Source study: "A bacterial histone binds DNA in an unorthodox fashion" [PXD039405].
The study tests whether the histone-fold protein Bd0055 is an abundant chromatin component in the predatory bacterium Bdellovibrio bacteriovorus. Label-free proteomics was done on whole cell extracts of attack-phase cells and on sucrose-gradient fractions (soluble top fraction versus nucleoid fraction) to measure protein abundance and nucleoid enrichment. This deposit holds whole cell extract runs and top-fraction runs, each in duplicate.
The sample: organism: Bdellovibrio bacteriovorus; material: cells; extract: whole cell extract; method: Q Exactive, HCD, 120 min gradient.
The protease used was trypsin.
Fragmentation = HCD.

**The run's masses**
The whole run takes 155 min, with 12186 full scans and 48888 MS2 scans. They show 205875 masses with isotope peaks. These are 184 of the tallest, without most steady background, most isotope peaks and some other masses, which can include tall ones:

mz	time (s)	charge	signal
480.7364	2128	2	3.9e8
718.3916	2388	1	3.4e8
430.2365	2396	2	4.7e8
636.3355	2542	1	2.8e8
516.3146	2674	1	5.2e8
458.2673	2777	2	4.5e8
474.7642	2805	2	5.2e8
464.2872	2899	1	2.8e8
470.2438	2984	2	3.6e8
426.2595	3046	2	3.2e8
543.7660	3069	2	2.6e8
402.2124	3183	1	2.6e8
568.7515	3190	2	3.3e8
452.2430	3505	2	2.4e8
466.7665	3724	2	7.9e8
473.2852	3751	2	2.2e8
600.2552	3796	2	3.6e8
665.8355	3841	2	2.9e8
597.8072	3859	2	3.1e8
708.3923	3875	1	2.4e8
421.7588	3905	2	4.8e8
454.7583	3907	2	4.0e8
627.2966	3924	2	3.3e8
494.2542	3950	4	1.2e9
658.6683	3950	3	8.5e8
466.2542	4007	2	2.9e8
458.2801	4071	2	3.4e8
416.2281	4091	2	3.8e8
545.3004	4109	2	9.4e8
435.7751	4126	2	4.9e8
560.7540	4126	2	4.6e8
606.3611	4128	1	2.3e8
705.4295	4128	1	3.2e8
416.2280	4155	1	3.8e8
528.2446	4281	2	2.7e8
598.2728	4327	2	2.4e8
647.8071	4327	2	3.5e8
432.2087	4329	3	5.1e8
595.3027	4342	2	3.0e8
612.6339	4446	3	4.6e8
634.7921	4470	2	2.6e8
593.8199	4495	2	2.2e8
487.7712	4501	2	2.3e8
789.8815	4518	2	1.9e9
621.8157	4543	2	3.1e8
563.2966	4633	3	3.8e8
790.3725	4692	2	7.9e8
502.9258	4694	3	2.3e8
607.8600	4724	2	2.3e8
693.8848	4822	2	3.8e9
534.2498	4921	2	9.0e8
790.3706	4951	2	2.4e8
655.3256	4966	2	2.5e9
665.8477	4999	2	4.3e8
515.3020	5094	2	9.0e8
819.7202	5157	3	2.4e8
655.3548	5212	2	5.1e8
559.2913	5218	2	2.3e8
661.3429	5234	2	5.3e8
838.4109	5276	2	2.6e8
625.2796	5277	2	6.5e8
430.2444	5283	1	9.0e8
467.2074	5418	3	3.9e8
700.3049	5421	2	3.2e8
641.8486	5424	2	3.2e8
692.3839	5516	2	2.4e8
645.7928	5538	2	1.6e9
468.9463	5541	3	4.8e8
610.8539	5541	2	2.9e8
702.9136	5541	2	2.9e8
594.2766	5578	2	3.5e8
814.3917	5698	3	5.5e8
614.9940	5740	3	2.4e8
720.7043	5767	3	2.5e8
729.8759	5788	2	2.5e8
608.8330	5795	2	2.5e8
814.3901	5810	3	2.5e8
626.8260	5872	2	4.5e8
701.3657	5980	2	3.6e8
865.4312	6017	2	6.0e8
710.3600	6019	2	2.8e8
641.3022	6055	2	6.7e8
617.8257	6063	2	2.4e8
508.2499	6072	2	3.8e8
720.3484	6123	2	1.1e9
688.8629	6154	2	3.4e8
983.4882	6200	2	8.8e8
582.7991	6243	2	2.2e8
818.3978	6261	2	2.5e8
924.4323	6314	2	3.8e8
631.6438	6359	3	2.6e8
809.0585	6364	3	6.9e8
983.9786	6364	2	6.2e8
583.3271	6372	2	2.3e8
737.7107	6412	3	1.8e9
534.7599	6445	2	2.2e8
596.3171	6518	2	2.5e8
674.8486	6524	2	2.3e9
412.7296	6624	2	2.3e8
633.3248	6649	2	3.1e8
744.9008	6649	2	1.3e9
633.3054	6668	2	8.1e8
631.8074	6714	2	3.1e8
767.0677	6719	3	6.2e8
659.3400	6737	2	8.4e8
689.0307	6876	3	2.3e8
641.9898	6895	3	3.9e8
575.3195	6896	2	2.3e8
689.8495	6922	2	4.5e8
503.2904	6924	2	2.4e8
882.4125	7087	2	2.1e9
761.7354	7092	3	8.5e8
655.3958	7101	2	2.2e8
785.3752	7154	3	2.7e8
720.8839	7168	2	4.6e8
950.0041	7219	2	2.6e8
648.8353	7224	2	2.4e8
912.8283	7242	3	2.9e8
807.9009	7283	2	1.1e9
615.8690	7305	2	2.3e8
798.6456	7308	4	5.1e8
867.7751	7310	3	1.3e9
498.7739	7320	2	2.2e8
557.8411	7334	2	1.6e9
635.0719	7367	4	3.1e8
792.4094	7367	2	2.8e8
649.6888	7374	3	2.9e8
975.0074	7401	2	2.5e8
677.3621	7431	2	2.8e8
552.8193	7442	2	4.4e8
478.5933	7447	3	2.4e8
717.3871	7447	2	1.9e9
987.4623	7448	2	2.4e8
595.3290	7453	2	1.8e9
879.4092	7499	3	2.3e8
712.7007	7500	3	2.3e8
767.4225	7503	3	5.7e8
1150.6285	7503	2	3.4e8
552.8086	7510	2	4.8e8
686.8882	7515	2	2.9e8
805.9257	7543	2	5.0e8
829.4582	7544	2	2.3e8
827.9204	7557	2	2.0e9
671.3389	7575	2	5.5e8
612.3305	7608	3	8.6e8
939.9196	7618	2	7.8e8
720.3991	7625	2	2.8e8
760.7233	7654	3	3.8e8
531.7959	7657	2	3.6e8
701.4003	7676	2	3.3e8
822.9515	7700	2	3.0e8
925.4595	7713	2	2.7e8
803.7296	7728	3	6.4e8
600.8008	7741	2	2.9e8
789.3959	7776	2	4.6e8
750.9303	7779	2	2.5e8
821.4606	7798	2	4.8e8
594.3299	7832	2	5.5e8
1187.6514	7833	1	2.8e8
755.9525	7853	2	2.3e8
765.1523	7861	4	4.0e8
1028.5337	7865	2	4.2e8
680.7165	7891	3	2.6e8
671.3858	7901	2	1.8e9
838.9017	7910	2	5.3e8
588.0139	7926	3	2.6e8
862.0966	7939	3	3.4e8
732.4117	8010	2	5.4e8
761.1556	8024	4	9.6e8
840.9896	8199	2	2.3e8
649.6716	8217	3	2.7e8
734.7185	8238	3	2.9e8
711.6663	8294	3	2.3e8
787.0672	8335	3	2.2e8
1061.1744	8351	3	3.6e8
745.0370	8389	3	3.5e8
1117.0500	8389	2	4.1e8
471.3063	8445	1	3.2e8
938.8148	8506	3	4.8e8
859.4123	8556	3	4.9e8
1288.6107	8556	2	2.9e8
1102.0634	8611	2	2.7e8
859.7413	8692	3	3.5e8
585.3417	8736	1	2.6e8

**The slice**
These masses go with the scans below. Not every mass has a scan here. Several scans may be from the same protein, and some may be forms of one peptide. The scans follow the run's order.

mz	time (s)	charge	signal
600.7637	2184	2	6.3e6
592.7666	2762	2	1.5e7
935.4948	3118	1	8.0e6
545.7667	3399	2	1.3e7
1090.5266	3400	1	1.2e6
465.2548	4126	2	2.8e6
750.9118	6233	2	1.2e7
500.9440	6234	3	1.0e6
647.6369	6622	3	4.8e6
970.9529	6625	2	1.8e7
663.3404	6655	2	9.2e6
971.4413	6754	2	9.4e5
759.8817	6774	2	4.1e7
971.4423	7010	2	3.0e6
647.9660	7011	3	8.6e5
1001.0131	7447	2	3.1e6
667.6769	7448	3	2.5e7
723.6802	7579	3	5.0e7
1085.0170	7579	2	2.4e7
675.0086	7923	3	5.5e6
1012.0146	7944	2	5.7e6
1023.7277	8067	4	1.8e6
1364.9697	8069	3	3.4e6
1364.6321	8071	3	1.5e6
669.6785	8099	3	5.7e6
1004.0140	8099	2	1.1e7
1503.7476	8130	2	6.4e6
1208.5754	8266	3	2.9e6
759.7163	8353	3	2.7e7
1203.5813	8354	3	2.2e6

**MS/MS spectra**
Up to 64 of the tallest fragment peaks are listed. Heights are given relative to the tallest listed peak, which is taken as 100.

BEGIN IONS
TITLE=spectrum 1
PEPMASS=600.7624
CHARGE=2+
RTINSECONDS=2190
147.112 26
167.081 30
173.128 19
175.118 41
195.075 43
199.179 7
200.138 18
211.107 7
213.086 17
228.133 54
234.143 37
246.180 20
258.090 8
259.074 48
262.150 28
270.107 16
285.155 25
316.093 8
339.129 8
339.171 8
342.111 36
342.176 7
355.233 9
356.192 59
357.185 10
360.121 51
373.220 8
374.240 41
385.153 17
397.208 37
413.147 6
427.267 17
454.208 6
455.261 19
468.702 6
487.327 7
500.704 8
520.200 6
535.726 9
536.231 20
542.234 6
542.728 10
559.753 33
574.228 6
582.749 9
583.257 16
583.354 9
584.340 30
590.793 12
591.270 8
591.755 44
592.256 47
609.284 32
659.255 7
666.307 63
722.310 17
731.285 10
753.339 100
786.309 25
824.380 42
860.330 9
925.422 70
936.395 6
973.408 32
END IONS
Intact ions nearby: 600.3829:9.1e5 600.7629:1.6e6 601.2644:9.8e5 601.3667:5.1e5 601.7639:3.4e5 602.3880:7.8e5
Ranking:
1. QM[Oxidation]TASGPDYSK (almost certain)
From: Prepilin-type N-terminal cleavage/methylation domain-containing protein (Bd2724, Q6MJP6)
Ions assigned:
147.112,y1
213.086,int. PD
234.143,y2
258.090,b2-H2O
259.074,b2-NH3
270.107,int. GPD
360.121,b3-NH3
397.208,y3
454.208,y9-H2O++
574.228,b6-H2O
591.270,y5-H2O
591.755,prec-H2O++
592.256,prec-NH3++
609.284,y5
666.307,y6
753.339,y7
786.309,b8-H2O
824.380,y8
925.422,y9

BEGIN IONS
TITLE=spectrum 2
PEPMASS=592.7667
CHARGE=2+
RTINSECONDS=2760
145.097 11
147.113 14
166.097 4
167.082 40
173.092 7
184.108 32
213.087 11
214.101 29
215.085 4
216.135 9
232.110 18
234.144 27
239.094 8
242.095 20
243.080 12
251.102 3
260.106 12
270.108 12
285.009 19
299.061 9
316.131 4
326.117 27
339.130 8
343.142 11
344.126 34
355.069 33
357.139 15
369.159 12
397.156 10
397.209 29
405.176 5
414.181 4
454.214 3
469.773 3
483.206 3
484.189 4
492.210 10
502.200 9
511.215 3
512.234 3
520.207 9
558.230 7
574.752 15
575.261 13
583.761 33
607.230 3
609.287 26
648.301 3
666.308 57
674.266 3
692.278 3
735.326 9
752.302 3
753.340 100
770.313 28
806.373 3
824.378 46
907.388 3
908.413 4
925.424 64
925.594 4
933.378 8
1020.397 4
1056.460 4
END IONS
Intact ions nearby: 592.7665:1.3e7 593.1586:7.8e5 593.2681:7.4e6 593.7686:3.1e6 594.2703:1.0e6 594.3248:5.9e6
Compared with scan 1, the neutral mass is about 15.99 Da lighter. Shared peaks include that scan's y1, y2, y3, y5, y6, y7, y8 and y9.
Ranking:
1. QMTASGPDYSK (almost certain)
From: Prepilin-type N-terminal cleavage/methylation domain-containing protein (Bd2724, Q6MJP6)
Ions assigned:
145.097,int. TA-CO
147.113,y1
173.092,int. TA
213.087,int. PD
216.135,y2-H2O
232.110,a2
234.144,y2
242.095,b2-H2O
243.080,b2-NH3
251.102,int. YS
260.106,b2
270.108,int. GPD
343.142,b3-H2O
344.126,b3-NH3
357.139,int. SGPD
397.209,y3
414.181,b4-H2O
454.214,y9-H2O++
502.200,b5-NH3
512.234,y4
558.230,b6-H2O
583.761,prec-H2O++
609.287,y5
648.301,y6-H2O
666.308,y6
735.326,y7-H2O
753.340,y7
770.313,b8-H2O
806.373,y8-H2O
824.378,y8
925.424,y9
933.378,b9-H2O
1056.460,y10

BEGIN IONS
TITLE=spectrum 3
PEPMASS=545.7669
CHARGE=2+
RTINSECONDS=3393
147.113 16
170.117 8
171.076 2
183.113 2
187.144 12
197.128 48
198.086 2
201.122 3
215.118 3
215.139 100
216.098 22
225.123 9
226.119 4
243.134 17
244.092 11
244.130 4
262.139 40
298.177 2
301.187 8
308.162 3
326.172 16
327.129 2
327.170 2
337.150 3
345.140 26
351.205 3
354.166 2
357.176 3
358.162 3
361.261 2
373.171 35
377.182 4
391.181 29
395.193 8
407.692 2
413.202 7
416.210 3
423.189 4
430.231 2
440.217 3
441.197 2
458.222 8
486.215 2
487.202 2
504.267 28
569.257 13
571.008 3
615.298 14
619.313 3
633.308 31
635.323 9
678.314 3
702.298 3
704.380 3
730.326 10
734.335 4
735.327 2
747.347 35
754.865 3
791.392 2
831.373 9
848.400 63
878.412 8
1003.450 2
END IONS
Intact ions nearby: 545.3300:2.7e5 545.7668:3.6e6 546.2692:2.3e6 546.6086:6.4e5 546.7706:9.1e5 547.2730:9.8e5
Ranking:
1. EITNEIEDK (almost certain)
From: Prepilin-type N-terminal cleavage/methylation domain-containing protein (Bd2724, Q6MJP6)
Ions assigned:
147.113,y1
198.086,int. TN-H2O
215.139,a2
216.098,int. TN
225.123,b2-H2O
243.134,b2
244.092,int. NE
244.130,y2-H2O
262.139,y2
326.172,b3-H2O
327.129,int. TNE-H2O
345.140,int. TNE
357.176,int. NEI
358.162,int. IED
373.171,y3-H2O
391.181,y3
430.231,a4
440.217,b4-H2O
441.197,b4-NH3
458.222,b4
486.215,int. NEIE
487.202,int. EIED
504.267,y4
569.257,b5-H2O
615.298,y5-H2O
633.308,y5
730.326,y6-NH3
747.347,y6
831.373,y7-NH3
848.400,y7

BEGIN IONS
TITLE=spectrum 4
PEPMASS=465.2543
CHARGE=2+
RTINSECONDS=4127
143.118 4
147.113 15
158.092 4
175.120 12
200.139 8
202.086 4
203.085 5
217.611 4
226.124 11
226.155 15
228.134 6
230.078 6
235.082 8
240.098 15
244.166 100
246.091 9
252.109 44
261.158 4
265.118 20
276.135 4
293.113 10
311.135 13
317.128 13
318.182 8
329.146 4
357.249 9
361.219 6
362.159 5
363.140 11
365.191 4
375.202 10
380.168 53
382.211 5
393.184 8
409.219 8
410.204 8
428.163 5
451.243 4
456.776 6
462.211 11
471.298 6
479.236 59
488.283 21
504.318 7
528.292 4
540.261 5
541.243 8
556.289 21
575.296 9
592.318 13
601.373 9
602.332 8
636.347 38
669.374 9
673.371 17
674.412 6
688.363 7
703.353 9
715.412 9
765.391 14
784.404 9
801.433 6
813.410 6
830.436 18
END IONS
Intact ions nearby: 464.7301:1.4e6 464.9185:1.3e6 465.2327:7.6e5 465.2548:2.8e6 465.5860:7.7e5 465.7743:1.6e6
Ranking:
1. VDNILAER (highly likely)
From: Prepilin-type N-terminal cleavage/methylation domain-containing protein (Bd2724, Q6MJP6)
Ions assigned:
158.092,y1-NH3
175.120,y1
311.135,b3-H2O
329.146,b3
375.202,y3
488.283,y4
601.373,y5
715.412,y6
813.410,y7-NH3
830.436,y7
Likely interfering peptide: NHQVLQAMNLPK, 3+, precursor 464.92. Ions: y1 147.113, y2 244.166, b2 252.109, y3 357.249, b3 380.168, b4 479.236, b5 592.318, y5 602.332, y6 673.371, y7 801.433

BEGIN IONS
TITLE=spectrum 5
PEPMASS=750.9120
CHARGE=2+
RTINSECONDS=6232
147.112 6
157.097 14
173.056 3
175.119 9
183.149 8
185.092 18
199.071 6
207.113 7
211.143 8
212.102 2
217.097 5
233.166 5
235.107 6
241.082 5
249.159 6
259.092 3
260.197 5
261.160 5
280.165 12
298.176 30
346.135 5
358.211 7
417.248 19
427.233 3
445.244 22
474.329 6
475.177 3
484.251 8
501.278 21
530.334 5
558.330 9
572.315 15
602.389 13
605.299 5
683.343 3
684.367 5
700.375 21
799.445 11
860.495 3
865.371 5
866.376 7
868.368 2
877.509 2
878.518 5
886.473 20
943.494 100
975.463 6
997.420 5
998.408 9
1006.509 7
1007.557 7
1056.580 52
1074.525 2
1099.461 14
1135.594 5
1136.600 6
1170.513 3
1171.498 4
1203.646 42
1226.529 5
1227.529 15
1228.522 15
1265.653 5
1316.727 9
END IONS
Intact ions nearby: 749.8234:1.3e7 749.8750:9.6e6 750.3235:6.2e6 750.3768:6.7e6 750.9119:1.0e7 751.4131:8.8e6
Ranking:
1. SPIFLGSVQAPGATR (almost certain)
From: Prepilin-type N-terminal cleavage/methylation domain-containing protein (Bd2724, Q6MJP6)
Ions assigned:
157.097,a2
175.119,y1
183.149,int. PI-CO
185.092,b2
211.143,int. PI
233.166,int. IF-CO
261.160,int. IF
280.165,b3-H2O
298.176,b3
358.211,int. PIF
417.248,a4
427.233,b4-H2O
445.244,b4
484.251,y5-NH3
501.278,y5
530.334,a5
558.330,b5
572.315,y6
683.343,y7-NH3
684.367,b7-H2O
700.375,y7
799.445,y8
886.473,y9
943.494,y10
1056.580,y11
1136.600,b12-H2O
1203.646,y12
1316.727,y13
Likely interfering peptide: FSEEEQFGATIIK, 2+, precursor 749.88. Ions: y1 147.112, b2 235.107, y2 260.197, y4 474.329, y6 602.389, y8 877.509, y10 1135.594

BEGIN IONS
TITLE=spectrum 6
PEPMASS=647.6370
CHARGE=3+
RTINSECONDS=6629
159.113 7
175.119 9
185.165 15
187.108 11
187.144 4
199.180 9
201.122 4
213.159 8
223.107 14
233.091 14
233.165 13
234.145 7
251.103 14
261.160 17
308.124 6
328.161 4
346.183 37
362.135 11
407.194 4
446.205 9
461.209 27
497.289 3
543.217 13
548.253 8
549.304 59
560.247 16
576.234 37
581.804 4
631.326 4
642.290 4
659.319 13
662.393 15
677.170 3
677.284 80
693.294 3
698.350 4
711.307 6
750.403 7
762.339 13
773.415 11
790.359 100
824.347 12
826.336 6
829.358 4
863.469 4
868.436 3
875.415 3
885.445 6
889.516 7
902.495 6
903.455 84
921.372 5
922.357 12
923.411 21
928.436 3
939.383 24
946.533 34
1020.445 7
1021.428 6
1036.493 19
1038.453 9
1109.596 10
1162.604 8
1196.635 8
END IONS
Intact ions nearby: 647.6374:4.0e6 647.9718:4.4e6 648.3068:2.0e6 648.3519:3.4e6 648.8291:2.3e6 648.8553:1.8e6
Ranking:
1. YSEPSFNNVIITDDNGR (almost certain)
From: Prepilin-type N-terminal cleavage/methylation domain-containing protein (Bd2724, Q6MJP6)
Ions assigned:
175.119,y1
185.165,int. VI-CO
213.159,int. VI
223.107,a2
233.091,b2-H2O
251.103,b2
328.161,int. NNV
346.183,y3
362.135,b3-H2O
446.205,int. PSFN
461.209,y4
560.247,int. PSFNN
576.234,y5
677.284,y6
693.294,b6-H2O
885.445,y8-H2O
903.455,y8
921.372,b8-H2O
922.357,b8-NH3
939.383,b8
1020.445,b9-H2O
1021.428,b9-NH3
1038.453,b9

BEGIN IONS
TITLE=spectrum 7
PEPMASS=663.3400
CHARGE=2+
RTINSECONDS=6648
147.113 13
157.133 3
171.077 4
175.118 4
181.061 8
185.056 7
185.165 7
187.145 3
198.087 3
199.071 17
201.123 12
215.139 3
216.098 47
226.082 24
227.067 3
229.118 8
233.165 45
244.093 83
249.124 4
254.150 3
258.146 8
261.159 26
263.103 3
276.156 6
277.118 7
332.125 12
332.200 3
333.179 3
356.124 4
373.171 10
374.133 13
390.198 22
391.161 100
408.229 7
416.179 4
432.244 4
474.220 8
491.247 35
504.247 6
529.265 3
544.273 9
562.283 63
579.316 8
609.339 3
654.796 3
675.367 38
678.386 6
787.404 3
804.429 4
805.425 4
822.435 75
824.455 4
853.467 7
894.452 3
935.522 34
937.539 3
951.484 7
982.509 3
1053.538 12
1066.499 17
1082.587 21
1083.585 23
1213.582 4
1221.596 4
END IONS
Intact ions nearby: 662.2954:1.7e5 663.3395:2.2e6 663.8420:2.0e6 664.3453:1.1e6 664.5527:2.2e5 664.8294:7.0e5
Ranking:
1. NEFIFIATNEK (almost certain)
From: Prepilin-type N-terminal cleavage/methylation domain-containing protein (Bd2724, Q6MJP6)
Ions assigned:
147.113,y1
216.098,a2
226.082,b2-H2O
227.067,b2-NH3
233.165,int. FI-CO
244.093,b2
249.124,int. EF-CO
258.146,y2-H2O
261.159,int. FI
276.156,y2
277.118,int. EF
373.171,y3-NH3
374.133,b3-NH3
390.198,y3
391.161,b3
408.229,int. FIF
416.179,int. ATNE
474.220,y4-NH3
491.247,y4
504.247,b4
544.273,y5-H2O
562.283,y5
675.367,y6
804.429,y7-H2O
822.435,y7
935.522,y8
1082.587,y9
1083.585,y9 isotope

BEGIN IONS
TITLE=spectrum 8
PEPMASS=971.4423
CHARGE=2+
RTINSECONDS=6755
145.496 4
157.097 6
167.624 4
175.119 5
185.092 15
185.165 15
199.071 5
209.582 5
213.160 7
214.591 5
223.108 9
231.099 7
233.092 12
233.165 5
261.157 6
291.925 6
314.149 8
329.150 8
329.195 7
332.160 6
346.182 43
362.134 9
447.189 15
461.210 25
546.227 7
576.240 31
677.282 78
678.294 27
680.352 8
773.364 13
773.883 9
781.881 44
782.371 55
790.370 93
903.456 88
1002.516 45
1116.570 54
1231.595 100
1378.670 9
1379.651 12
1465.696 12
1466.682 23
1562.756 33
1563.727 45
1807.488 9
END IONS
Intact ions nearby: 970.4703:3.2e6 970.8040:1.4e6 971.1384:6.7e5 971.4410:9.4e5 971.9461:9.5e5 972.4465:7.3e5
Compared with scan 6, the neutral mass is about 0.98 Da heavier. The peaks in common include scan 6's y1, y3, y4, y5, y6 and y8.
Ranking:
1. YSEPSFN[Deamidated]NVIITDDNGR (highly likely)
From: Prepilin-type N-terminal cleavage/methylation domain-containing protein (Bd2724, Q6MJP6)
Ions assigned:
157.097,int. PS-CO
175.119,y1
185.092,int. PS
185.165,int. VI-CO
213.160,int. VI
223.108,a2
233.092,b2-H2O
314.149,int. PSF-H2O
332.160,int. PSF
346.182,y3
362.134,b3-H2O
447.189,int. PSFN[Deamidated]
461.210,y4
546.227,b5-H2O
576.240,y5
677.282,y6
773.364,y14-NH3++
781.881,y14++
790.370,y7
903.456,y8
1002.516,y9
1116.570,y10
1231.595,y11
1378.670,y12
1465.696,y13
1562.756,y14

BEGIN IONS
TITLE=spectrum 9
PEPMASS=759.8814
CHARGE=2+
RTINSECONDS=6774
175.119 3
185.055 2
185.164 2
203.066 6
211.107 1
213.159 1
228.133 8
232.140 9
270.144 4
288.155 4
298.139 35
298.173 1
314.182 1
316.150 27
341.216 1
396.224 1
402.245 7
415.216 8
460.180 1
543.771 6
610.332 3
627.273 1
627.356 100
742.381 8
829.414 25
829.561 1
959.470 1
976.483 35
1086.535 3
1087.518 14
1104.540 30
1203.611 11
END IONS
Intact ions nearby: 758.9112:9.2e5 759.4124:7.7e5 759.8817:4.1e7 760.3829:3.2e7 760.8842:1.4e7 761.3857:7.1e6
Ranking:
1. DSIVQFSDPQGLGR (almost certain)
From: Prepilin-type N-terminal cleavage/methylation domain-containing protein (Bd2724, Q6MJP6)
Ions assigned:
175.119,y1
185.055,b2-H2O
185.164,int. IV-CO
203.066,b2
213.159,int. IV
228.133,int. VQ
232.140,y2
288.155,a3
298.139,b3-H2O
316.150,b3
341.216,int. IVQ
396.224,int. PQGL
402.245,y4
415.216,b4
543.771,y10-H2O++
610.332,y6-NH3
627.356,y6
742.381,y7
829.414,y8
976.483,y9
1086.535,y10-H2O
1087.518,y10-NH3
1104.540,y10
1203.611,y11

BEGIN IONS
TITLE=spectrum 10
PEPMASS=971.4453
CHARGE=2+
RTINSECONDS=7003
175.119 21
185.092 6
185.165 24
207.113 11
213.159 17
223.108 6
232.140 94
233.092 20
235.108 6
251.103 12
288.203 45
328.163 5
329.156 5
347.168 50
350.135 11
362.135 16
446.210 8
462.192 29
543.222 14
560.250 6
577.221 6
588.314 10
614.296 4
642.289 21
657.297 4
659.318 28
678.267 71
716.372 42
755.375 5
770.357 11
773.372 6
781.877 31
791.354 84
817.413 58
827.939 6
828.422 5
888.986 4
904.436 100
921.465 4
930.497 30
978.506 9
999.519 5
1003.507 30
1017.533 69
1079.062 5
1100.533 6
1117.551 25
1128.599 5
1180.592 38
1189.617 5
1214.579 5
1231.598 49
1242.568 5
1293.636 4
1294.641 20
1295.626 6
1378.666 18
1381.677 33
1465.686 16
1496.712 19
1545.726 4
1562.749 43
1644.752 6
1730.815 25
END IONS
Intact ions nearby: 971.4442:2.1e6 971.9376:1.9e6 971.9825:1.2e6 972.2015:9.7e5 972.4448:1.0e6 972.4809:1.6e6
The same precursor as scan 8, but 4 min later. A modification may sit on another residue here, which would move the fragments between the two sites. Recurring here: that scan's y1, y11, y12, y13, y14 and y14++.
Ranking:
1. YSEPSFNNVIITDDN[Deamidated]GR (almost certain)
From: Prepilin-type N-terminal cleavage/methylation domain-containing protein (Bd2724, Q6MJP6)
Ions assigned:
175.119,y1
185.092,int. PS
185.165,int. VI-CO
207.113,int. SF-CO
213.159,int. VI
223.108,a2
232.140,y2
233.092,b2-H2O
235.108,int. SF
251.103,b2
328.163,int. NNV
329.156,y3-H2O
347.168,y3
362.135,b3-H2O
462.192,y4
560.250,int. PSFNN
577.221,y5
659.318,int. PSFNNV
678.267,y6
773.372,y14-NH3++
781.877,y14++
791.354,y7
904.436,y8
1003.507,y9
1100.533,y10-NH3
1117.551,y10
1214.579,y11-NH3
1231.598,y11
1378.666,y12
1465.686,y13
1545.726,y14-NH3
1562.749,y14

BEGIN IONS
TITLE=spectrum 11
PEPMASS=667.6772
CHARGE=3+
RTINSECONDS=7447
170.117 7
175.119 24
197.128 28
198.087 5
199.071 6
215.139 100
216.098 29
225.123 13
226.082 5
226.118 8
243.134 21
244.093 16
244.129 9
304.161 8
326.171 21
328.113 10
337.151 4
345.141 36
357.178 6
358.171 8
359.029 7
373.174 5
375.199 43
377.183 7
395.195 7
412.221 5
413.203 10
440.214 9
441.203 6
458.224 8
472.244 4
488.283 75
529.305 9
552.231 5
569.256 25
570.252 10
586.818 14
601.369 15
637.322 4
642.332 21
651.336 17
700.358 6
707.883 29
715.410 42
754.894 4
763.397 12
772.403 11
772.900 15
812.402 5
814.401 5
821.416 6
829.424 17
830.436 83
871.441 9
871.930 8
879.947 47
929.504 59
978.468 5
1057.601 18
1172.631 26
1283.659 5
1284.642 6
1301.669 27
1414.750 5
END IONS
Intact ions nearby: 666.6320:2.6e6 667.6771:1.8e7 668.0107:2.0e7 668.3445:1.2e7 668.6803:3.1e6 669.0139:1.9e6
Compared with scan 3, this peptide measures about 910.49 Da heavier. Shared peaks include that scan's b2 and b4. Shifted by that mass: that scan's y1 to 1057.601 (y9 here), y2 to 1172.631 (y10 here), y3 to 1301.669 (y11 here), y4 to 1414.750 (y12 here).
Ranking:
1. EITNEIEDKVDNILAER (almost certain)
From: Prepilin-type N-terminal cleavage/methylation domain-containing protein (Bd2724, Q6MJP6)
Ions assigned:
175.119,y1
198.087,int. TN-H2O
215.139,a2
216.098,int. TN
225.123,b2-H2O
226.082,int. NE-H2O
243.134,b2
244.093,int. NE
244.129,int. DK
304.161,y2
326.171,b3-H2O
345.141,int. TNE
357.178,int. NEI
358.171,y3-NH3
373.174,int. EDK
375.199,y3
440.214,b4-H2O
441.203,b4-NH3
458.224,b4
488.283,y4
529.305,y9++
569.256,b5-H2O
586.818,y10++
601.369,y5
642.332,y11-H2O++
651.336,y11++
700.358,b6
707.883,y12++
715.410,y6
763.397,y13-H2O++
772.403,y13++
772.900,y13++ isotope
829.424,y14++
830.436,y7
871.441,y15-NH3++
879.947,y15++
929.504,y8
1057.601,y9
1172.631,y10
1283.659,y11-H2O
1284.642,y11-NH3
1301.669,y11
1414.750,y12

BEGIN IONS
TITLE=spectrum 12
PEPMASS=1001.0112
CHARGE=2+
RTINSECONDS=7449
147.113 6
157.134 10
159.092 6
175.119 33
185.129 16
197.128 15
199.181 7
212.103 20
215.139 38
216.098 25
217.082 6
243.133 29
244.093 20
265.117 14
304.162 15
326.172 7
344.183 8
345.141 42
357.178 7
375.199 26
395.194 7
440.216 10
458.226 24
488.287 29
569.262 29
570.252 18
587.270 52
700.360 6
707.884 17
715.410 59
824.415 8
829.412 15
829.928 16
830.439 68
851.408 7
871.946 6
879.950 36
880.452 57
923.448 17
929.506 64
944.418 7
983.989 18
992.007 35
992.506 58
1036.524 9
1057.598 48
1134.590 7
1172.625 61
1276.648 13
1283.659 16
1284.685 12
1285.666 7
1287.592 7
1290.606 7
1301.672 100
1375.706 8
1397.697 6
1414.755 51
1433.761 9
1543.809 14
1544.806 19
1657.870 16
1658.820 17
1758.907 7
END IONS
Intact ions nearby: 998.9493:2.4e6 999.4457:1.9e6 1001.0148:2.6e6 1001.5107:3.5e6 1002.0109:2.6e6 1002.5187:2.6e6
The same neutral mass as scan 11, at another charge and at about the same time. Shared peaks include that scan's y7, y8, y9, y10, y11, y12, y12++ and y15++.
Ranking:
1. EITNEIEDKVDNILAER (almost certain)
From: Prepilin-type N-terminal cleavage/methylation domain-containing protein (Bd2724, Q6MJP6)
Ions assigned:
157.134,int. LA-CO
175.119,y1
185.129,int. LA
215.139,a2
216.098,int. TN
243.133,b2
244.093,int. NE
304.162,y2
326.172,b3-H2O
344.183,b3
345.141,int. TNE
357.178,int. NEI
375.199,y3
440.216,b4-H2O
458.226,b4
488.287,y4
569.262,b5-H2O
587.270,b5
700.360,b6
707.884,y12++
715.410,y6
830.439,y7
879.950,y15++
880.452,y15++ isotope
929.506,y8
944.418,b8
992.007,prec-H2O++
992.506,prec-NH3++
1057.598,y9
1172.625,y10
1283.659,y11-H2O
1301.672,y11
1414.755,y12
1543.809,y13
1544.806,y13 isotope
1758.907,y15

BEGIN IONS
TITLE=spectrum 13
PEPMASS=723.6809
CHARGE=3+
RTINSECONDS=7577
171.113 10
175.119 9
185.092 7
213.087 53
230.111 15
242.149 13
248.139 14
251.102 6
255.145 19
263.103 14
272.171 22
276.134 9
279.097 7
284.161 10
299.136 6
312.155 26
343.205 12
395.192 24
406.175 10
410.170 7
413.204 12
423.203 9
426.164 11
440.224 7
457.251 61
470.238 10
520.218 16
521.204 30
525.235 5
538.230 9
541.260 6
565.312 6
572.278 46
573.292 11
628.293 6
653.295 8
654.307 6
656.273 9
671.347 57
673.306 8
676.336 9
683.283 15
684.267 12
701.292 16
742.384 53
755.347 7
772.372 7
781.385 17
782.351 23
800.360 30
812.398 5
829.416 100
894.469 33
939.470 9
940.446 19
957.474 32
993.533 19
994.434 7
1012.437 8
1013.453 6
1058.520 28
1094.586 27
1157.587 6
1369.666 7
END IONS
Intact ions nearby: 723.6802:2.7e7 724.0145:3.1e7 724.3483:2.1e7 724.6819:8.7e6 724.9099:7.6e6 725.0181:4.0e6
Ranking:
1. QFFDYVPDVTQSAVDNAPR (almost certain)
From: Prepilin-type N-terminal cleavage/methylation domain-containing protein (Bd2724, Q6MJP6)
Ions assigned:
171.113,int. AV
175.119,y1
185.092,int. PD-CO
213.087,int. PD
230.111,int. TQ
248.139,a2
251.102,int. DY-CO
255.145,y2-NH3
263.103,int. FD
272.171,y2
276.134,b2
279.097,int. DY
312.155,int. VPD
343.205,y3
406.175,b3-NH3
410.170,int. FFD
413.204,int. PDVT
423.203,b3
426.164,int. FDY
440.224,y4-NH3
457.251,y4
470.238,y9-H2O++
520.218,b4-H2O
521.204,b4-NH3
525.235,int. FDYV
538.230,b4
541.260,int. PDVTQ
572.278,y5
628.293,y12-NH3++
671.347,y6
676.336,y13-H2O++
683.283,b5-H2O
684.267,b5-NH3
701.292,b5
742.384,y7
782.351,b6-H2O
800.360,b6
829.416,y8
939.470,y9-H2O
940.446,y9-NH3
957.474,y9
994.434,b8-H2O
1012.437,b8
1058.520,y10
1157.587,y11
1369.666,y13

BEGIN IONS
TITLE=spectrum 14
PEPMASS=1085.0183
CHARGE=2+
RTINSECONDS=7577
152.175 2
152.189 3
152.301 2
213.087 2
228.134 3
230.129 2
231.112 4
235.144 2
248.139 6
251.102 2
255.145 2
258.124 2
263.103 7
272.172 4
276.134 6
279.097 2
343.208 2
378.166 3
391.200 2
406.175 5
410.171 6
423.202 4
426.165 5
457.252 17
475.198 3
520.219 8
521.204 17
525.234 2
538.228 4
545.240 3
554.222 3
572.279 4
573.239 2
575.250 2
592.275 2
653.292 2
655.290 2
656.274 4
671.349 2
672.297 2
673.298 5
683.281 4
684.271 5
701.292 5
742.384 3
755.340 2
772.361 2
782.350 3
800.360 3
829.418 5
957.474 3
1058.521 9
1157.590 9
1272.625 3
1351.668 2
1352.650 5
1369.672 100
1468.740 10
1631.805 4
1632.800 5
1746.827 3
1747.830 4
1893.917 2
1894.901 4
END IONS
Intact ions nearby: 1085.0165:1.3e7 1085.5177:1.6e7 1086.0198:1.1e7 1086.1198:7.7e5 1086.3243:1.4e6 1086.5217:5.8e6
Same neutral mass as scan 13, in a different charge state and at about the same time. The peaks in common include that scan's y5, y6, y7, y8, y9, y10, y11 and y13.
Ranking:
1. QFFDYVPDVTQSAVDNAPR (almost certain)
From: Prepilin-type N-terminal cleavage/methylation domain-containing protein (Bd2724, Q6MJP6)
Ions assigned:
213.087,int. PD
248.139,a2
251.102,int. DY-CO
255.145,y2-NH3
258.124,b2-H2O
263.103,int. FD
272.172,y2
276.134,b2
279.097,int. DY
343.208,y3
378.166,int. DYV
406.175,b3-NH3
410.171,int. FFD
423.202,b3
426.165,int. FDY
457.252,y4
520.219,b4-H2O
521.204,b4-NH3
525.234,int. FDYV
538.228,b4
572.279,y5
671.349,y6
673.298,a5
683.281,b5-H2O
684.271,b5-NH3
701.292,b5
742.384,y7
772.361,a6
782.350,b6-H2O
800.360,b6
829.418,y8
957.474,y9
1058.521,y10
1157.590,y11
1272.625,y12
1351.668,y13-H2O
1352.650,y13-NH3
1369.672,y13
1468.740,y14
1631.805,y15
1632.800,y15 isotope
1746.827,y16
1747.830,y16 isotope

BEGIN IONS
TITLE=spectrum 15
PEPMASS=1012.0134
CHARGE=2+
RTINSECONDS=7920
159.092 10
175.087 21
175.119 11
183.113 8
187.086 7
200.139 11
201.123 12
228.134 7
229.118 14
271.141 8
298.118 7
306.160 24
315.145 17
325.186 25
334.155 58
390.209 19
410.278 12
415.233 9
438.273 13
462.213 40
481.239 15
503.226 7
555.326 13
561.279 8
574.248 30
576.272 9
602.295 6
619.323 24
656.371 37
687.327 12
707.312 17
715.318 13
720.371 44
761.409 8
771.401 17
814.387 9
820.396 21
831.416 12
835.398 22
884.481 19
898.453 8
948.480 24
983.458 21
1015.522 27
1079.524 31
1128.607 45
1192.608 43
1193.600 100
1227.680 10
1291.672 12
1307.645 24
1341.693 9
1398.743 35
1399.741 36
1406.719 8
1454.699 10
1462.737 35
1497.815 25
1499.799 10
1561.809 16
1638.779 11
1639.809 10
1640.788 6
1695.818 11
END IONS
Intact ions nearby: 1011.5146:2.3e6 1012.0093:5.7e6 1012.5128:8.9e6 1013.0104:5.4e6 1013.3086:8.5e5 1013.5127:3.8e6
Ranking:
1. FWQVGNVLMLDTPTM[Oxidation]VR (almost certain)
From: Prepilin-type N-terminal cleavage/methylation domain-containing protein (Bd2724, Q6MJP6)
Ions assigned:
159.092,imm W
175.119,y1
271.141,int. VGN
306.160,a2
334.155,b2
462.213,b3
555.326,y5-CH4SO
561.279,b4
602.295,y5-NH3
619.323,y5
656.371,y6-CH4SO
715.318,b6-NH3
720.371,y6
771.401,y7-CH4SO
814.387,b7-NH3
831.416,b7
835.398,y7
884.481,y8-CH4SO
948.480,y8
1015.522,y9-CH4SO
1079.524,y9
1128.607,y10-CH4SO
1192.608,y10
1227.680,y11-CH4SO
1291.672,y11
1398.743,y13-CH4SO
1399.741,y13-CH4SO isotope
1462.737,y13
1497.815,y14-CH4SO
1561.809,y14

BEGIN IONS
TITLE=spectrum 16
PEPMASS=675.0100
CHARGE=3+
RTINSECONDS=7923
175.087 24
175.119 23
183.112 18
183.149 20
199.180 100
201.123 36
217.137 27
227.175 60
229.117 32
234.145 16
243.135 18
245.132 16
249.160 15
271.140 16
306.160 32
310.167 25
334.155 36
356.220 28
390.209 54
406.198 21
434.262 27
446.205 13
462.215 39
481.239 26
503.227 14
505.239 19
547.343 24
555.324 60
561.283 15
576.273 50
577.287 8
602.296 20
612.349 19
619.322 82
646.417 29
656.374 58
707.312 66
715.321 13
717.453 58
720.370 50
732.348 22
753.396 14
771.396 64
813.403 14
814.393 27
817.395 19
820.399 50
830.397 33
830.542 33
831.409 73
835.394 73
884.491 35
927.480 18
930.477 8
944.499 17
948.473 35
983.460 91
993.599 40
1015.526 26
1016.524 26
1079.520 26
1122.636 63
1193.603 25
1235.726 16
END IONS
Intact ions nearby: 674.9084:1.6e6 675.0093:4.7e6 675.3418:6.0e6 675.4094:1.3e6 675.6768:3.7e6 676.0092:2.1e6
Same neutral mass as scan 15, at another charge and at about the same time. The peaks in common include scan 15's b4, b7, y1, y5, y6, y7, y8 and y9.
Ranking:
1. FWQVGNVLMLDTPTM[Oxidation]VR (almost certain)
From: Prepilin-type N-terminal cleavage/methylation domain-containing protein (Bd2724, Q6MJP6)
Ions assigned:
175.119,y1
271.140,int. VGN
306.160,a2
310.167,y5++
334.155,b2
462.215,b3
505.239,y4-NH3
555.324,y5-CH4SO
561.283,b4
602.296,y5-NH3
619.322,y5
656.374,y6-CH4SO
715.321,b6-NH3
720.370,y6
732.348,b6
771.396,y7-CH4SO
813.403,b7-H2O
814.393,b7-NH3
817.395,y7-H2O
831.409,b7
835.394,y7
927.480,b8-NH3
930.477,y8-H2O
944.499,b8
948.473,y8
1015.526,y9-CH4SO
1016.524,y9-CH4SO isotope
1079.520,y9
Likely interfering peptide: ILEYLAVLSISK, 2+, precursor 674.91. Ions: b2 227.175, y2 234.145, b3 356.220, y4 434.262, y5 547.343, y6 646.417, y7 717.453, y9 993.599, y10 1122.636, y11 1235.726

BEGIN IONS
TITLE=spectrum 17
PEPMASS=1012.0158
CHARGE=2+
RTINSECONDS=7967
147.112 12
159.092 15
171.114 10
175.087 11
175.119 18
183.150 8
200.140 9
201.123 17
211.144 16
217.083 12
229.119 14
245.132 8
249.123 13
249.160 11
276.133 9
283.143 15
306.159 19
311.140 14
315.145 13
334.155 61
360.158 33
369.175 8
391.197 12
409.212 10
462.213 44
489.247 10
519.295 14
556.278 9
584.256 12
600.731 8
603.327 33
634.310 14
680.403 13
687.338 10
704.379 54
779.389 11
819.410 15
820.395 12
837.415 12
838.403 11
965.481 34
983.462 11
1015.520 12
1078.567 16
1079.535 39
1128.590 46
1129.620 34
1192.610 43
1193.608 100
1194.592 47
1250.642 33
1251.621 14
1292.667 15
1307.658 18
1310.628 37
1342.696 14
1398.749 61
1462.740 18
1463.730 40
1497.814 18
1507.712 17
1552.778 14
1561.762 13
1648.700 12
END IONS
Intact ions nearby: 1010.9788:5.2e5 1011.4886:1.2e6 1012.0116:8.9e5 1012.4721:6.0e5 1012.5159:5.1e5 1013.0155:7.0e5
The same precursor as scan 15. A modification may sit on another residue here, which would move the fragments between the two sites. Shared peaks include scan 15's b2, b3, y1, y9, y10 and y13.
Ranking:
1. FWQVGNVLM[Oxidation]LDTPTMVR (almost certain)
From: Prepilin-type N-terminal cleavage/methylation domain-containing protein (Bd2724, Q6MJP6)
Ions assigned:
159.092,imm W
175.119,y1
306.159,a2
334.155,b2
462.213,b3
489.247,y4-NH3
603.327,y5
687.338,y6-NH3
704.379,y6
819.410,y7
1015.520,y9-CH4SO
1079.535,y9
1192.610,y10
1398.749,y13-CH4SO
1462.740,y13
1497.814,y14-CH4SO

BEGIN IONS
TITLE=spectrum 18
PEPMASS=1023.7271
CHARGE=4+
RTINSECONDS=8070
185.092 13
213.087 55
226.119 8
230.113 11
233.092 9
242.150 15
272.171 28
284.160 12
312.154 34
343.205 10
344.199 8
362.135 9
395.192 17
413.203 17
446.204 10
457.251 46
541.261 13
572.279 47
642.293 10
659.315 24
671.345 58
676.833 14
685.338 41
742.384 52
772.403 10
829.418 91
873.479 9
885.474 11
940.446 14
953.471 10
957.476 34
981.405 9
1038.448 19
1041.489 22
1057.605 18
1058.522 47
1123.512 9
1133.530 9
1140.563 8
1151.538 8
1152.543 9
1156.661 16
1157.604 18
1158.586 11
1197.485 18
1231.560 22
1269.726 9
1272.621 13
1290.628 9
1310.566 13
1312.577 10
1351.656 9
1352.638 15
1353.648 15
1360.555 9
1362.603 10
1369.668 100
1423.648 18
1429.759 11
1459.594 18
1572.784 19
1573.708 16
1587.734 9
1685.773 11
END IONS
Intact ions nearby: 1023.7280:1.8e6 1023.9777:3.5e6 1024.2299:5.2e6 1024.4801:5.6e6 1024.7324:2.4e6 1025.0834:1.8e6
Compared with scan 14, this peptide measures about 1922.86 Da heavier. The peaks in common include that scan's y6, y7, y8, y9, y10, y11, y12 and y13.
Ranking:
1. YSEPSFNNVIITDDN[Deamidated]GRQFFDYVPDVTQSAVDNAPR (highly likely)
2. YSEPSFNNVIITDDNGRQ[Deamidated]FFDYVPDVTQSAVDNAPR (less likely)
From: Prepilin-type N-terminal cleavage/methylation domain-containing protein (Bd2724, Q6MJP6)
Ions assigned (best match):
185.092,int. PS
213.087,int. PD
230.113,int. TQ
233.092,b2-H2O
272.171,y2
312.154,int. VPD
343.205,y3
362.135,b3-H2O
413.203,int. PDVT
446.204,int. PSFN
457.251,y4
541.261,int. PDVTQ
572.279,y5
659.315,int. PSFNNV
671.345,y6
676.833,y13-NH3++
685.338,y13++
742.384,y7
829.418,y8
940.446,y9-NH3
957.476,y9
1038.448,b9
1041.489,y10-NH3
1058.522,y10
1133.530,b10-H2O
1140.563,y11-NH3
1151.538,b10
1152.543,b10 isotope
1157.604,y11
1272.621,y12
1312.577,b22++
1351.656,y13-H2O
1352.638,y13-NH3
1353.648,y13-NH3 isotope
1369.668,y13

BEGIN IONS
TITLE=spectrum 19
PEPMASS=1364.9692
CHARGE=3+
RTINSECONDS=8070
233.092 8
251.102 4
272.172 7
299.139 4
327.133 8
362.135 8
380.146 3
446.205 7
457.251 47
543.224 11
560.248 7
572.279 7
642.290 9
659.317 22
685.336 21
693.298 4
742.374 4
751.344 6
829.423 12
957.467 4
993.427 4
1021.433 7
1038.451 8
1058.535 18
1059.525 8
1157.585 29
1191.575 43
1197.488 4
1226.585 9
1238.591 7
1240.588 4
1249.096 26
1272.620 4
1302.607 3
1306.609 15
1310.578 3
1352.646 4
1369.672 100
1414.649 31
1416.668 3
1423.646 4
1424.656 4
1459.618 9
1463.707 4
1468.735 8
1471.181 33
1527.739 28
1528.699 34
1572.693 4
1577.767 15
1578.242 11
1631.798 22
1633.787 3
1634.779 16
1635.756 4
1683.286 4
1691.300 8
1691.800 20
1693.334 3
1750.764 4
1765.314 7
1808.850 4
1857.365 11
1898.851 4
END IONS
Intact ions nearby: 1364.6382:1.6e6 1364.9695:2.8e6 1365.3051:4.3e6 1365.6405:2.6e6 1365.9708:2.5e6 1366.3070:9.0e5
Ranking:
1. YSEPSFNNVIITDDN[Deamidated]GRQFFDYVPDVTQSAVDNAPR with an M+1 precursor (highly likely)
From: Prepilin-type N-terminal cleavage/methylation domain-containing protein (Bd2724, Q6MJP6)
Ions assigned:
233.092,b2-H2O
251.102,b2
272.172,y2
362.135,b3-H2O
380.146,b3
446.205,int. PSFN
457.251,y4
560.248,int. PSFNN
572.279,y5
659.317,int. PSFNNV
685.336,y13++
693.298,b6-H2O
742.374,y7
829.423,y8
957.467,y9
1021.433,b9-NH3
1038.451,b9
1058.535,y10
1157.585,y11
1191.575,y21++
1240.588,y22-NH3++
1249.096,y22++
1272.620,y12
1306.609,y23++
1352.646,y13-NH3
1369.672,y13
1414.649,y25++
1468.735,y14
1471.181,y26++
1527.739,y27++
1631.798,y15
1691.300,y30++
1691.800,y30++ isotope
1750.764,b16-NH3

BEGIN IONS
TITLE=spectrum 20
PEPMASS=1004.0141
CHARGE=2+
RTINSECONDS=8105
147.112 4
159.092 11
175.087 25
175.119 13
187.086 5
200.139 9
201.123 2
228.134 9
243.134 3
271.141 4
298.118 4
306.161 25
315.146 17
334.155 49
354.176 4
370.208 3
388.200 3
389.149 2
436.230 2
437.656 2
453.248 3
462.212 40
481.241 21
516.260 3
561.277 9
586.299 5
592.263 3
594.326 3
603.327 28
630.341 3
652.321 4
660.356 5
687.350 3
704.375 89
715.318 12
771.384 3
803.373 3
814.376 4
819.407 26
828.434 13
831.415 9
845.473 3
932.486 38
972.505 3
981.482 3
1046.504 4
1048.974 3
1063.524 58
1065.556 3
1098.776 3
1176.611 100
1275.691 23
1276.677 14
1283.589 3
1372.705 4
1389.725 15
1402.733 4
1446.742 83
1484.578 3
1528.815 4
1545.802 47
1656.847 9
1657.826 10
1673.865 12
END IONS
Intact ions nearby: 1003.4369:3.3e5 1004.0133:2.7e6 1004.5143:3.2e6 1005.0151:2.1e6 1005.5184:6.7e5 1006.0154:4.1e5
Relative to scan 16, the neutral mass is about 15.99 Da lighter. The peaks in common include that scan's b2, b3, b4, b7 and y1. Moved by the same mass: that scan's y5 to 603.327, y6 to 704.375, y7 to 819.407, y8 to 932.486, y9 to 1063.524.
Ranking:
1. FWQVGNVLMLDTPTMVR (almost certain)
From: Prepilin-type N-terminal cleavage/methylation domain-containing protein (Bd2724, Q6MJP6)
Ions assigned:
159.092,imm W
175.119,y1
200.139,int. QV-CO
228.134,int. QV
271.141,int. VGN
306.161,a2
315.146,int. WQ
334.155,b2
370.208,int. VGNV
388.200,y3-NH3
462.212,b3
561.277,b4
586.299,y5-NH3
603.327,y5
687.350,y6-NH3
704.375,y6
715.318,b6-NH3
819.407,y7
828.434,y15-H2O++
831.415,b7
932.486,y8
1046.504,y9-NH3
1063.524,y9
1176.611,y10
1275.691,y11
1372.705,y12-NH3
1389.725,y12
1446.742,y13
1545.802,y14
1656.847,y15-NH3
1673.865,y15

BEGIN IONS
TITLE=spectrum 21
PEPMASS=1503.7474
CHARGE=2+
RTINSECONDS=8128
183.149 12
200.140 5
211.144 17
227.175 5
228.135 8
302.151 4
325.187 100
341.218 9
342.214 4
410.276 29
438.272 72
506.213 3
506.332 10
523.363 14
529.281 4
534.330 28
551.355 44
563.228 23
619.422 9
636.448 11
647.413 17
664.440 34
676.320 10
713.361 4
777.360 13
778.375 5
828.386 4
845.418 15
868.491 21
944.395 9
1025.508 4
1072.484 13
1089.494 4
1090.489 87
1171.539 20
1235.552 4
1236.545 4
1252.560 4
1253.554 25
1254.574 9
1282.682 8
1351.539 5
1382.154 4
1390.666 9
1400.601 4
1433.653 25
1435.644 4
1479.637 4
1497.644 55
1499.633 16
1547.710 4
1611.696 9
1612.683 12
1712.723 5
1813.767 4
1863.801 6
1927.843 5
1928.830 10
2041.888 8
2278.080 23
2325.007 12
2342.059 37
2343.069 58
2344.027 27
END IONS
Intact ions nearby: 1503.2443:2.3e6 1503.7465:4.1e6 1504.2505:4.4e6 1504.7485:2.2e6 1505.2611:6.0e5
Ranking:
1. LLPLNIPGFINTTNPM[Oxidation]YPSETIGDEDK with an M+1 precursor (almost certain)
From: Prepilin-type N-terminal cleavage/methylation domain-containing protein (Bd2724, Q6MJP6)
Ions assigned:
183.149,int. LP-CO
200.140,int. LN-CO
211.144,int. LP
227.175,b2
228.135,int. LN
302.151,int. PGF
325.187,int. PLN
341.218,int. LNI
438.272,int. LPLN
506.213,y4
523.363,a5
529.281,int. PGFIN
534.330,b5-NH3
551.355,b5
563.228,y5
636.448,a6
647.413,b6-NH3
664.440,b6
676.320,y6
777.360,y7
1072.484,y10-H2O
1090.489,y10
1171.539,y21++
1235.552,y11-H2O
1236.545,y11-NH3
1253.554,y11
1400.601,y12
1433.653,y13-CH4SO
1479.637,y13-H2O
1497.644,y13
1611.696,y14
1712.723,y15
1813.767,y16
1927.843,y17
2325.007,y21-NH3
2342.059,y21
2343.069,y21 isotope

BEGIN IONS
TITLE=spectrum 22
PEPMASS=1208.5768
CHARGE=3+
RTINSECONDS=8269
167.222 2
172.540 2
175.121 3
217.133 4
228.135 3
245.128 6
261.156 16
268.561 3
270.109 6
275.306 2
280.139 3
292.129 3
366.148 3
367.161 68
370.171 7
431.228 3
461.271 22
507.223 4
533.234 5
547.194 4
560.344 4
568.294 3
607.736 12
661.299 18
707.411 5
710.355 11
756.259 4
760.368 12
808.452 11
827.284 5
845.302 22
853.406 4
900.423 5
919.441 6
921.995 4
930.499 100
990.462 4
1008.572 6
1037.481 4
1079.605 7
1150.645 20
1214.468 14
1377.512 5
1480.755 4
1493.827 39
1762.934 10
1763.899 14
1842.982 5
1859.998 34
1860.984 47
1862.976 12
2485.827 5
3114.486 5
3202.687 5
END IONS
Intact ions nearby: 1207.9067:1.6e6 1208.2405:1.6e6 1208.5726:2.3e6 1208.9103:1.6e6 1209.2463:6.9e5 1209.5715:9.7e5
Ranking:
1. M[Oxidation]GGSMMYAPSNAYQVGTPPGDPFVAASLTFVSLNK with an M+2 precursor (about even)
2. MGGSM[Oxidation]MYAPSNAYQVGTPPGDPFVAASLTFVSLNK with an M+2 precursor (less likely)
3. MGGSMM[Oxidation]YAPSNAYQVGTPPGDPFVAASLTFVSLNK with an M+2 precursor (less likely)
From: Prepilin-type N-terminal cleavage/methylation domain-containing protein (Bd2724, Q6MJP6)
Ions assigned (best match):
217.133,int. PF-CO
228.135,int. QV
245.128,int. PF
261.156,y2
270.109,int. PGD
292.129,int. YQ
366.148,int. MYA
367.161,int. PPGD
370.171,int. APSN
461.271,y4
533.234,int. PSNAY
560.344,y5
661.299,int. PSNAYQ
707.411,y6
756.259,b7-H2O
808.452,y7
827.284,b8-H2O
845.302,b8
921.995,y18-NH3++
930.499,y18++
1008.572,y9
1079.605,y10
1150.645,y11
1214.468,b12
1377.512,b13
1493.827,y14
1762.934,y17
1842.982,y18-NH3
1859.998,y18

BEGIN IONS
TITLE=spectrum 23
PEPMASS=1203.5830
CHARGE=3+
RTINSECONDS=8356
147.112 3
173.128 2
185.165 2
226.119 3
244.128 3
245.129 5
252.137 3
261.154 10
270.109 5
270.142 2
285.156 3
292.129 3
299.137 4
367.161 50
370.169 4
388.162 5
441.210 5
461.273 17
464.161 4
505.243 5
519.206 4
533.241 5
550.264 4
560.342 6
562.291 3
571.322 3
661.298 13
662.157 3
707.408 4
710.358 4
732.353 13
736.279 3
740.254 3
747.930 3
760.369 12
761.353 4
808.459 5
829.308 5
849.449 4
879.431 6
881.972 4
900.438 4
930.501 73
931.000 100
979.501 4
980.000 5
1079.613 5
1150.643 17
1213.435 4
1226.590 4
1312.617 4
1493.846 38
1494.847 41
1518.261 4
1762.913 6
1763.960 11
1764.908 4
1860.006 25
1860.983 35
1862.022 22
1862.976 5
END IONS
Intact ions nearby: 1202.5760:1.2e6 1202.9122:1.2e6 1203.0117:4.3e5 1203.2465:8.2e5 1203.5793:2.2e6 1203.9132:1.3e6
Ranking:
1. MGGSMMYAPSNAYQVGTPPGDPFVAASLTFVSLNK with an M+3 precursor (highly likely)
From: Prepilin-type N-terminal cleavage/methylation domain-containing protein (Bd2724, Q6MJP6)
Ions assigned:
147.112,y1
244.128,y2-NH3
252.137,int. PPG
261.154,y2
270.109,int. PGD
285.156,int. QVG
299.137,int. PSN
367.161,int. PPGD
461.273,y4
464.161,b5
533.241,int. PSNAY
560.342,y5
661.298,int. PSNAYQ
707.408,y6
740.254,b7-H2O
808.459,y7
829.308,b8
881.972,y17++
930.501,y18++
931.000,y18++ isotope
1079.613,y10
1150.643,y11
1493.846,y14
1494.847,y14 isotope
1762.913,y17
1860.006,y18

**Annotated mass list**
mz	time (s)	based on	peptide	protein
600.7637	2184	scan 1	QM[Oxidation]TASGPDYSK	Prepilin-type N-terminal cleavage/methylation domain-containing protein (Q6MJP6)
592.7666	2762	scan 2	QMTASGPDYSK	Prepilin-type N-terminal cleavage/methylation domain-containing protein (Q6MJP6)
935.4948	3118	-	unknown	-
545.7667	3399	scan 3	EITNEIEDK	Prepilin-type N-terminal cleavage/methylation domain-containing protein (Q6MJP6)
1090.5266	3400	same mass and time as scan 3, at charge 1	EITNEIEDK	Prepilin-type N-terminal cleavage/methylation domain-containing protein (Q6MJP6)
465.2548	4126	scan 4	VDNILAER	Prepilin-type N-terminal cleavage/methylation domain-containing protein (Q6MJP6)
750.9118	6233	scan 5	SPIFLGSVQAPGATR	Prepilin-type N-terminal cleavage/methylation domain-containing protein (Q6MJP6)
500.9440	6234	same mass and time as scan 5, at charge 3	SPIFLGSVQAPGATR	Prepilin-type N-terminal cleavage/methylation domain-containing protein (Q6MJP6)
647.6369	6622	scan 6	YSEPSFNNVIITDDNGR	Prepilin-type N-terminal cleavage/methylation domain-containing protein (Q6MJP6)
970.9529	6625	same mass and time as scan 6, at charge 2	YSEPSFNNVIITDDNGR	Prepilin-type N-terminal cleavage/methylation domain-containing protein (Q6MJP6)
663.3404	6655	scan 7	NEFIFIATNEK	Prepilin-type N-terminal cleavage/methylation domain-containing protein (Q6MJP6)
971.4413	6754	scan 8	YSEPSFN[Deamidated]NVIITDDNGR	Prepilin-type N-terminal cleavage/methylation domain-containing protein (Q6MJP6)
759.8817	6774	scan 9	DSIVQFSDPQGLGR	Prepilin-type N-terminal cleavage/methylation domain-containing protein (Q6MJP6)
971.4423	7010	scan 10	YSEPSFNNVIITDDN[Deamidated]GR	Prepilin-type N-terminal cleavage/methylation domain-containing protein (Q6MJP6)
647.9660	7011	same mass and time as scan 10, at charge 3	YSEPSFNNVIITDDN[Deamidated]GR	Prepilin-type N-terminal cleavage/methylation domain-containing protein (Q6MJP6)
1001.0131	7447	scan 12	EITNEIEDKVDNILAER	Prepilin-type N-terminal cleavage/methylation domain-containing protein (Q6MJP6)
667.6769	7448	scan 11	EITNEIEDKVDNILAER	Prepilin-type N-terminal cleavage/methylation domain-containing protein (Q6MJP6)
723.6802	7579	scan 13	QFFDYVPDVTQSAVDNAPR	Prepilin-type N-terminal cleavage/methylation domain-containing protein (Q6MJP6)
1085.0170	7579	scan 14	QFFDYVPDVTQSAVDNAPR	Prepilin-type N-terminal cleavage/methylation domain-containing protein (Q6MJP6)
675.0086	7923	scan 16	FWQVGNVLMLDTPTM[Oxidation]VR	Prepilin-type N-terminal cleavage/methylation domain-containing protein (Q6MJP6)
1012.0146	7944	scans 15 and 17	FWQVGNVLMLDTPTM[Oxidation]VR	Prepilin-type N-terminal cleavage/methylation domain-containing protein (Q6MJP6)
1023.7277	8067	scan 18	YSEPSFNNVIITDDN[Deamidated]GRQFFDYVPDVTQSAVDNAPR	Prepilin-type N-terminal cleavage/methylation domain-containing protein (Q6MJP6)
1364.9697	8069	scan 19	YSEPSFNNVIITDDN[Deamidated]GRQFFDYVPDVTQSAVDNAPR with an M+1 precursor	Prepilin-type N-terminal cleavage/methylation domain-containing protein (Q6MJP6)
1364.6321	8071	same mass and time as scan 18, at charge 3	YSEPSFNNVIITDDN[Deamidated]GRQFFDYVPDVTQSAVDNAPR	Prepilin-type N-terminal cleavage/methylation domain-containing protein (Q6MJP6)
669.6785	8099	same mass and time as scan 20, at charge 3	FWQVGNVLMLDTPTMVR	Prepilin-type N-terminal cleavage/methylation domain-containing protein (Q6MJP6)
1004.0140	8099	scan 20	FWQVGNVLMLDTPTMVR	Prepilin-type N-terminal cleavage/methylation domain-containing protein (Q6MJP6)
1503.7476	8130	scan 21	LLPLNIPGFINTTNPM[Oxidation]YPSETIGDEDK with an M+1 precursor	Prepilin-type N-terminal cleavage/methylation domain-containing protein (Q6MJP6)
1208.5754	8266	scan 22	M[Oxidation]GGSMMYAPSNAYQVGTPPGDPFVAASLTFVSLNK with an M+2 precursor (site uncertain)	Prepilin-type N-terminal cleavage/methylation domain-containing protein (Q6MJP6)
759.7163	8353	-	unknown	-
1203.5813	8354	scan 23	MGGSMMYAPSNAYQVGTPPGDPFVAASLTFVSLNK with an M+3 precursor	Prepilin-type N-terminal cleavage/methylation domain-containing protein (Q6MJP6)

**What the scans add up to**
- Scans 1, 2, 3, 4, 5, 6, 7, 8, 9, 10, 11, 12, 13, 14, 15, 16, 17, 18, 19, 20, 21, 22 and 23: 13 peptides of Prepilin-type N-terminal cleavage/methylation domain-containing protein (Bd2724, Q6MJP6). These scans cover residues 41-57, 65-100, 110-197 and 201-242 of its 325 residues.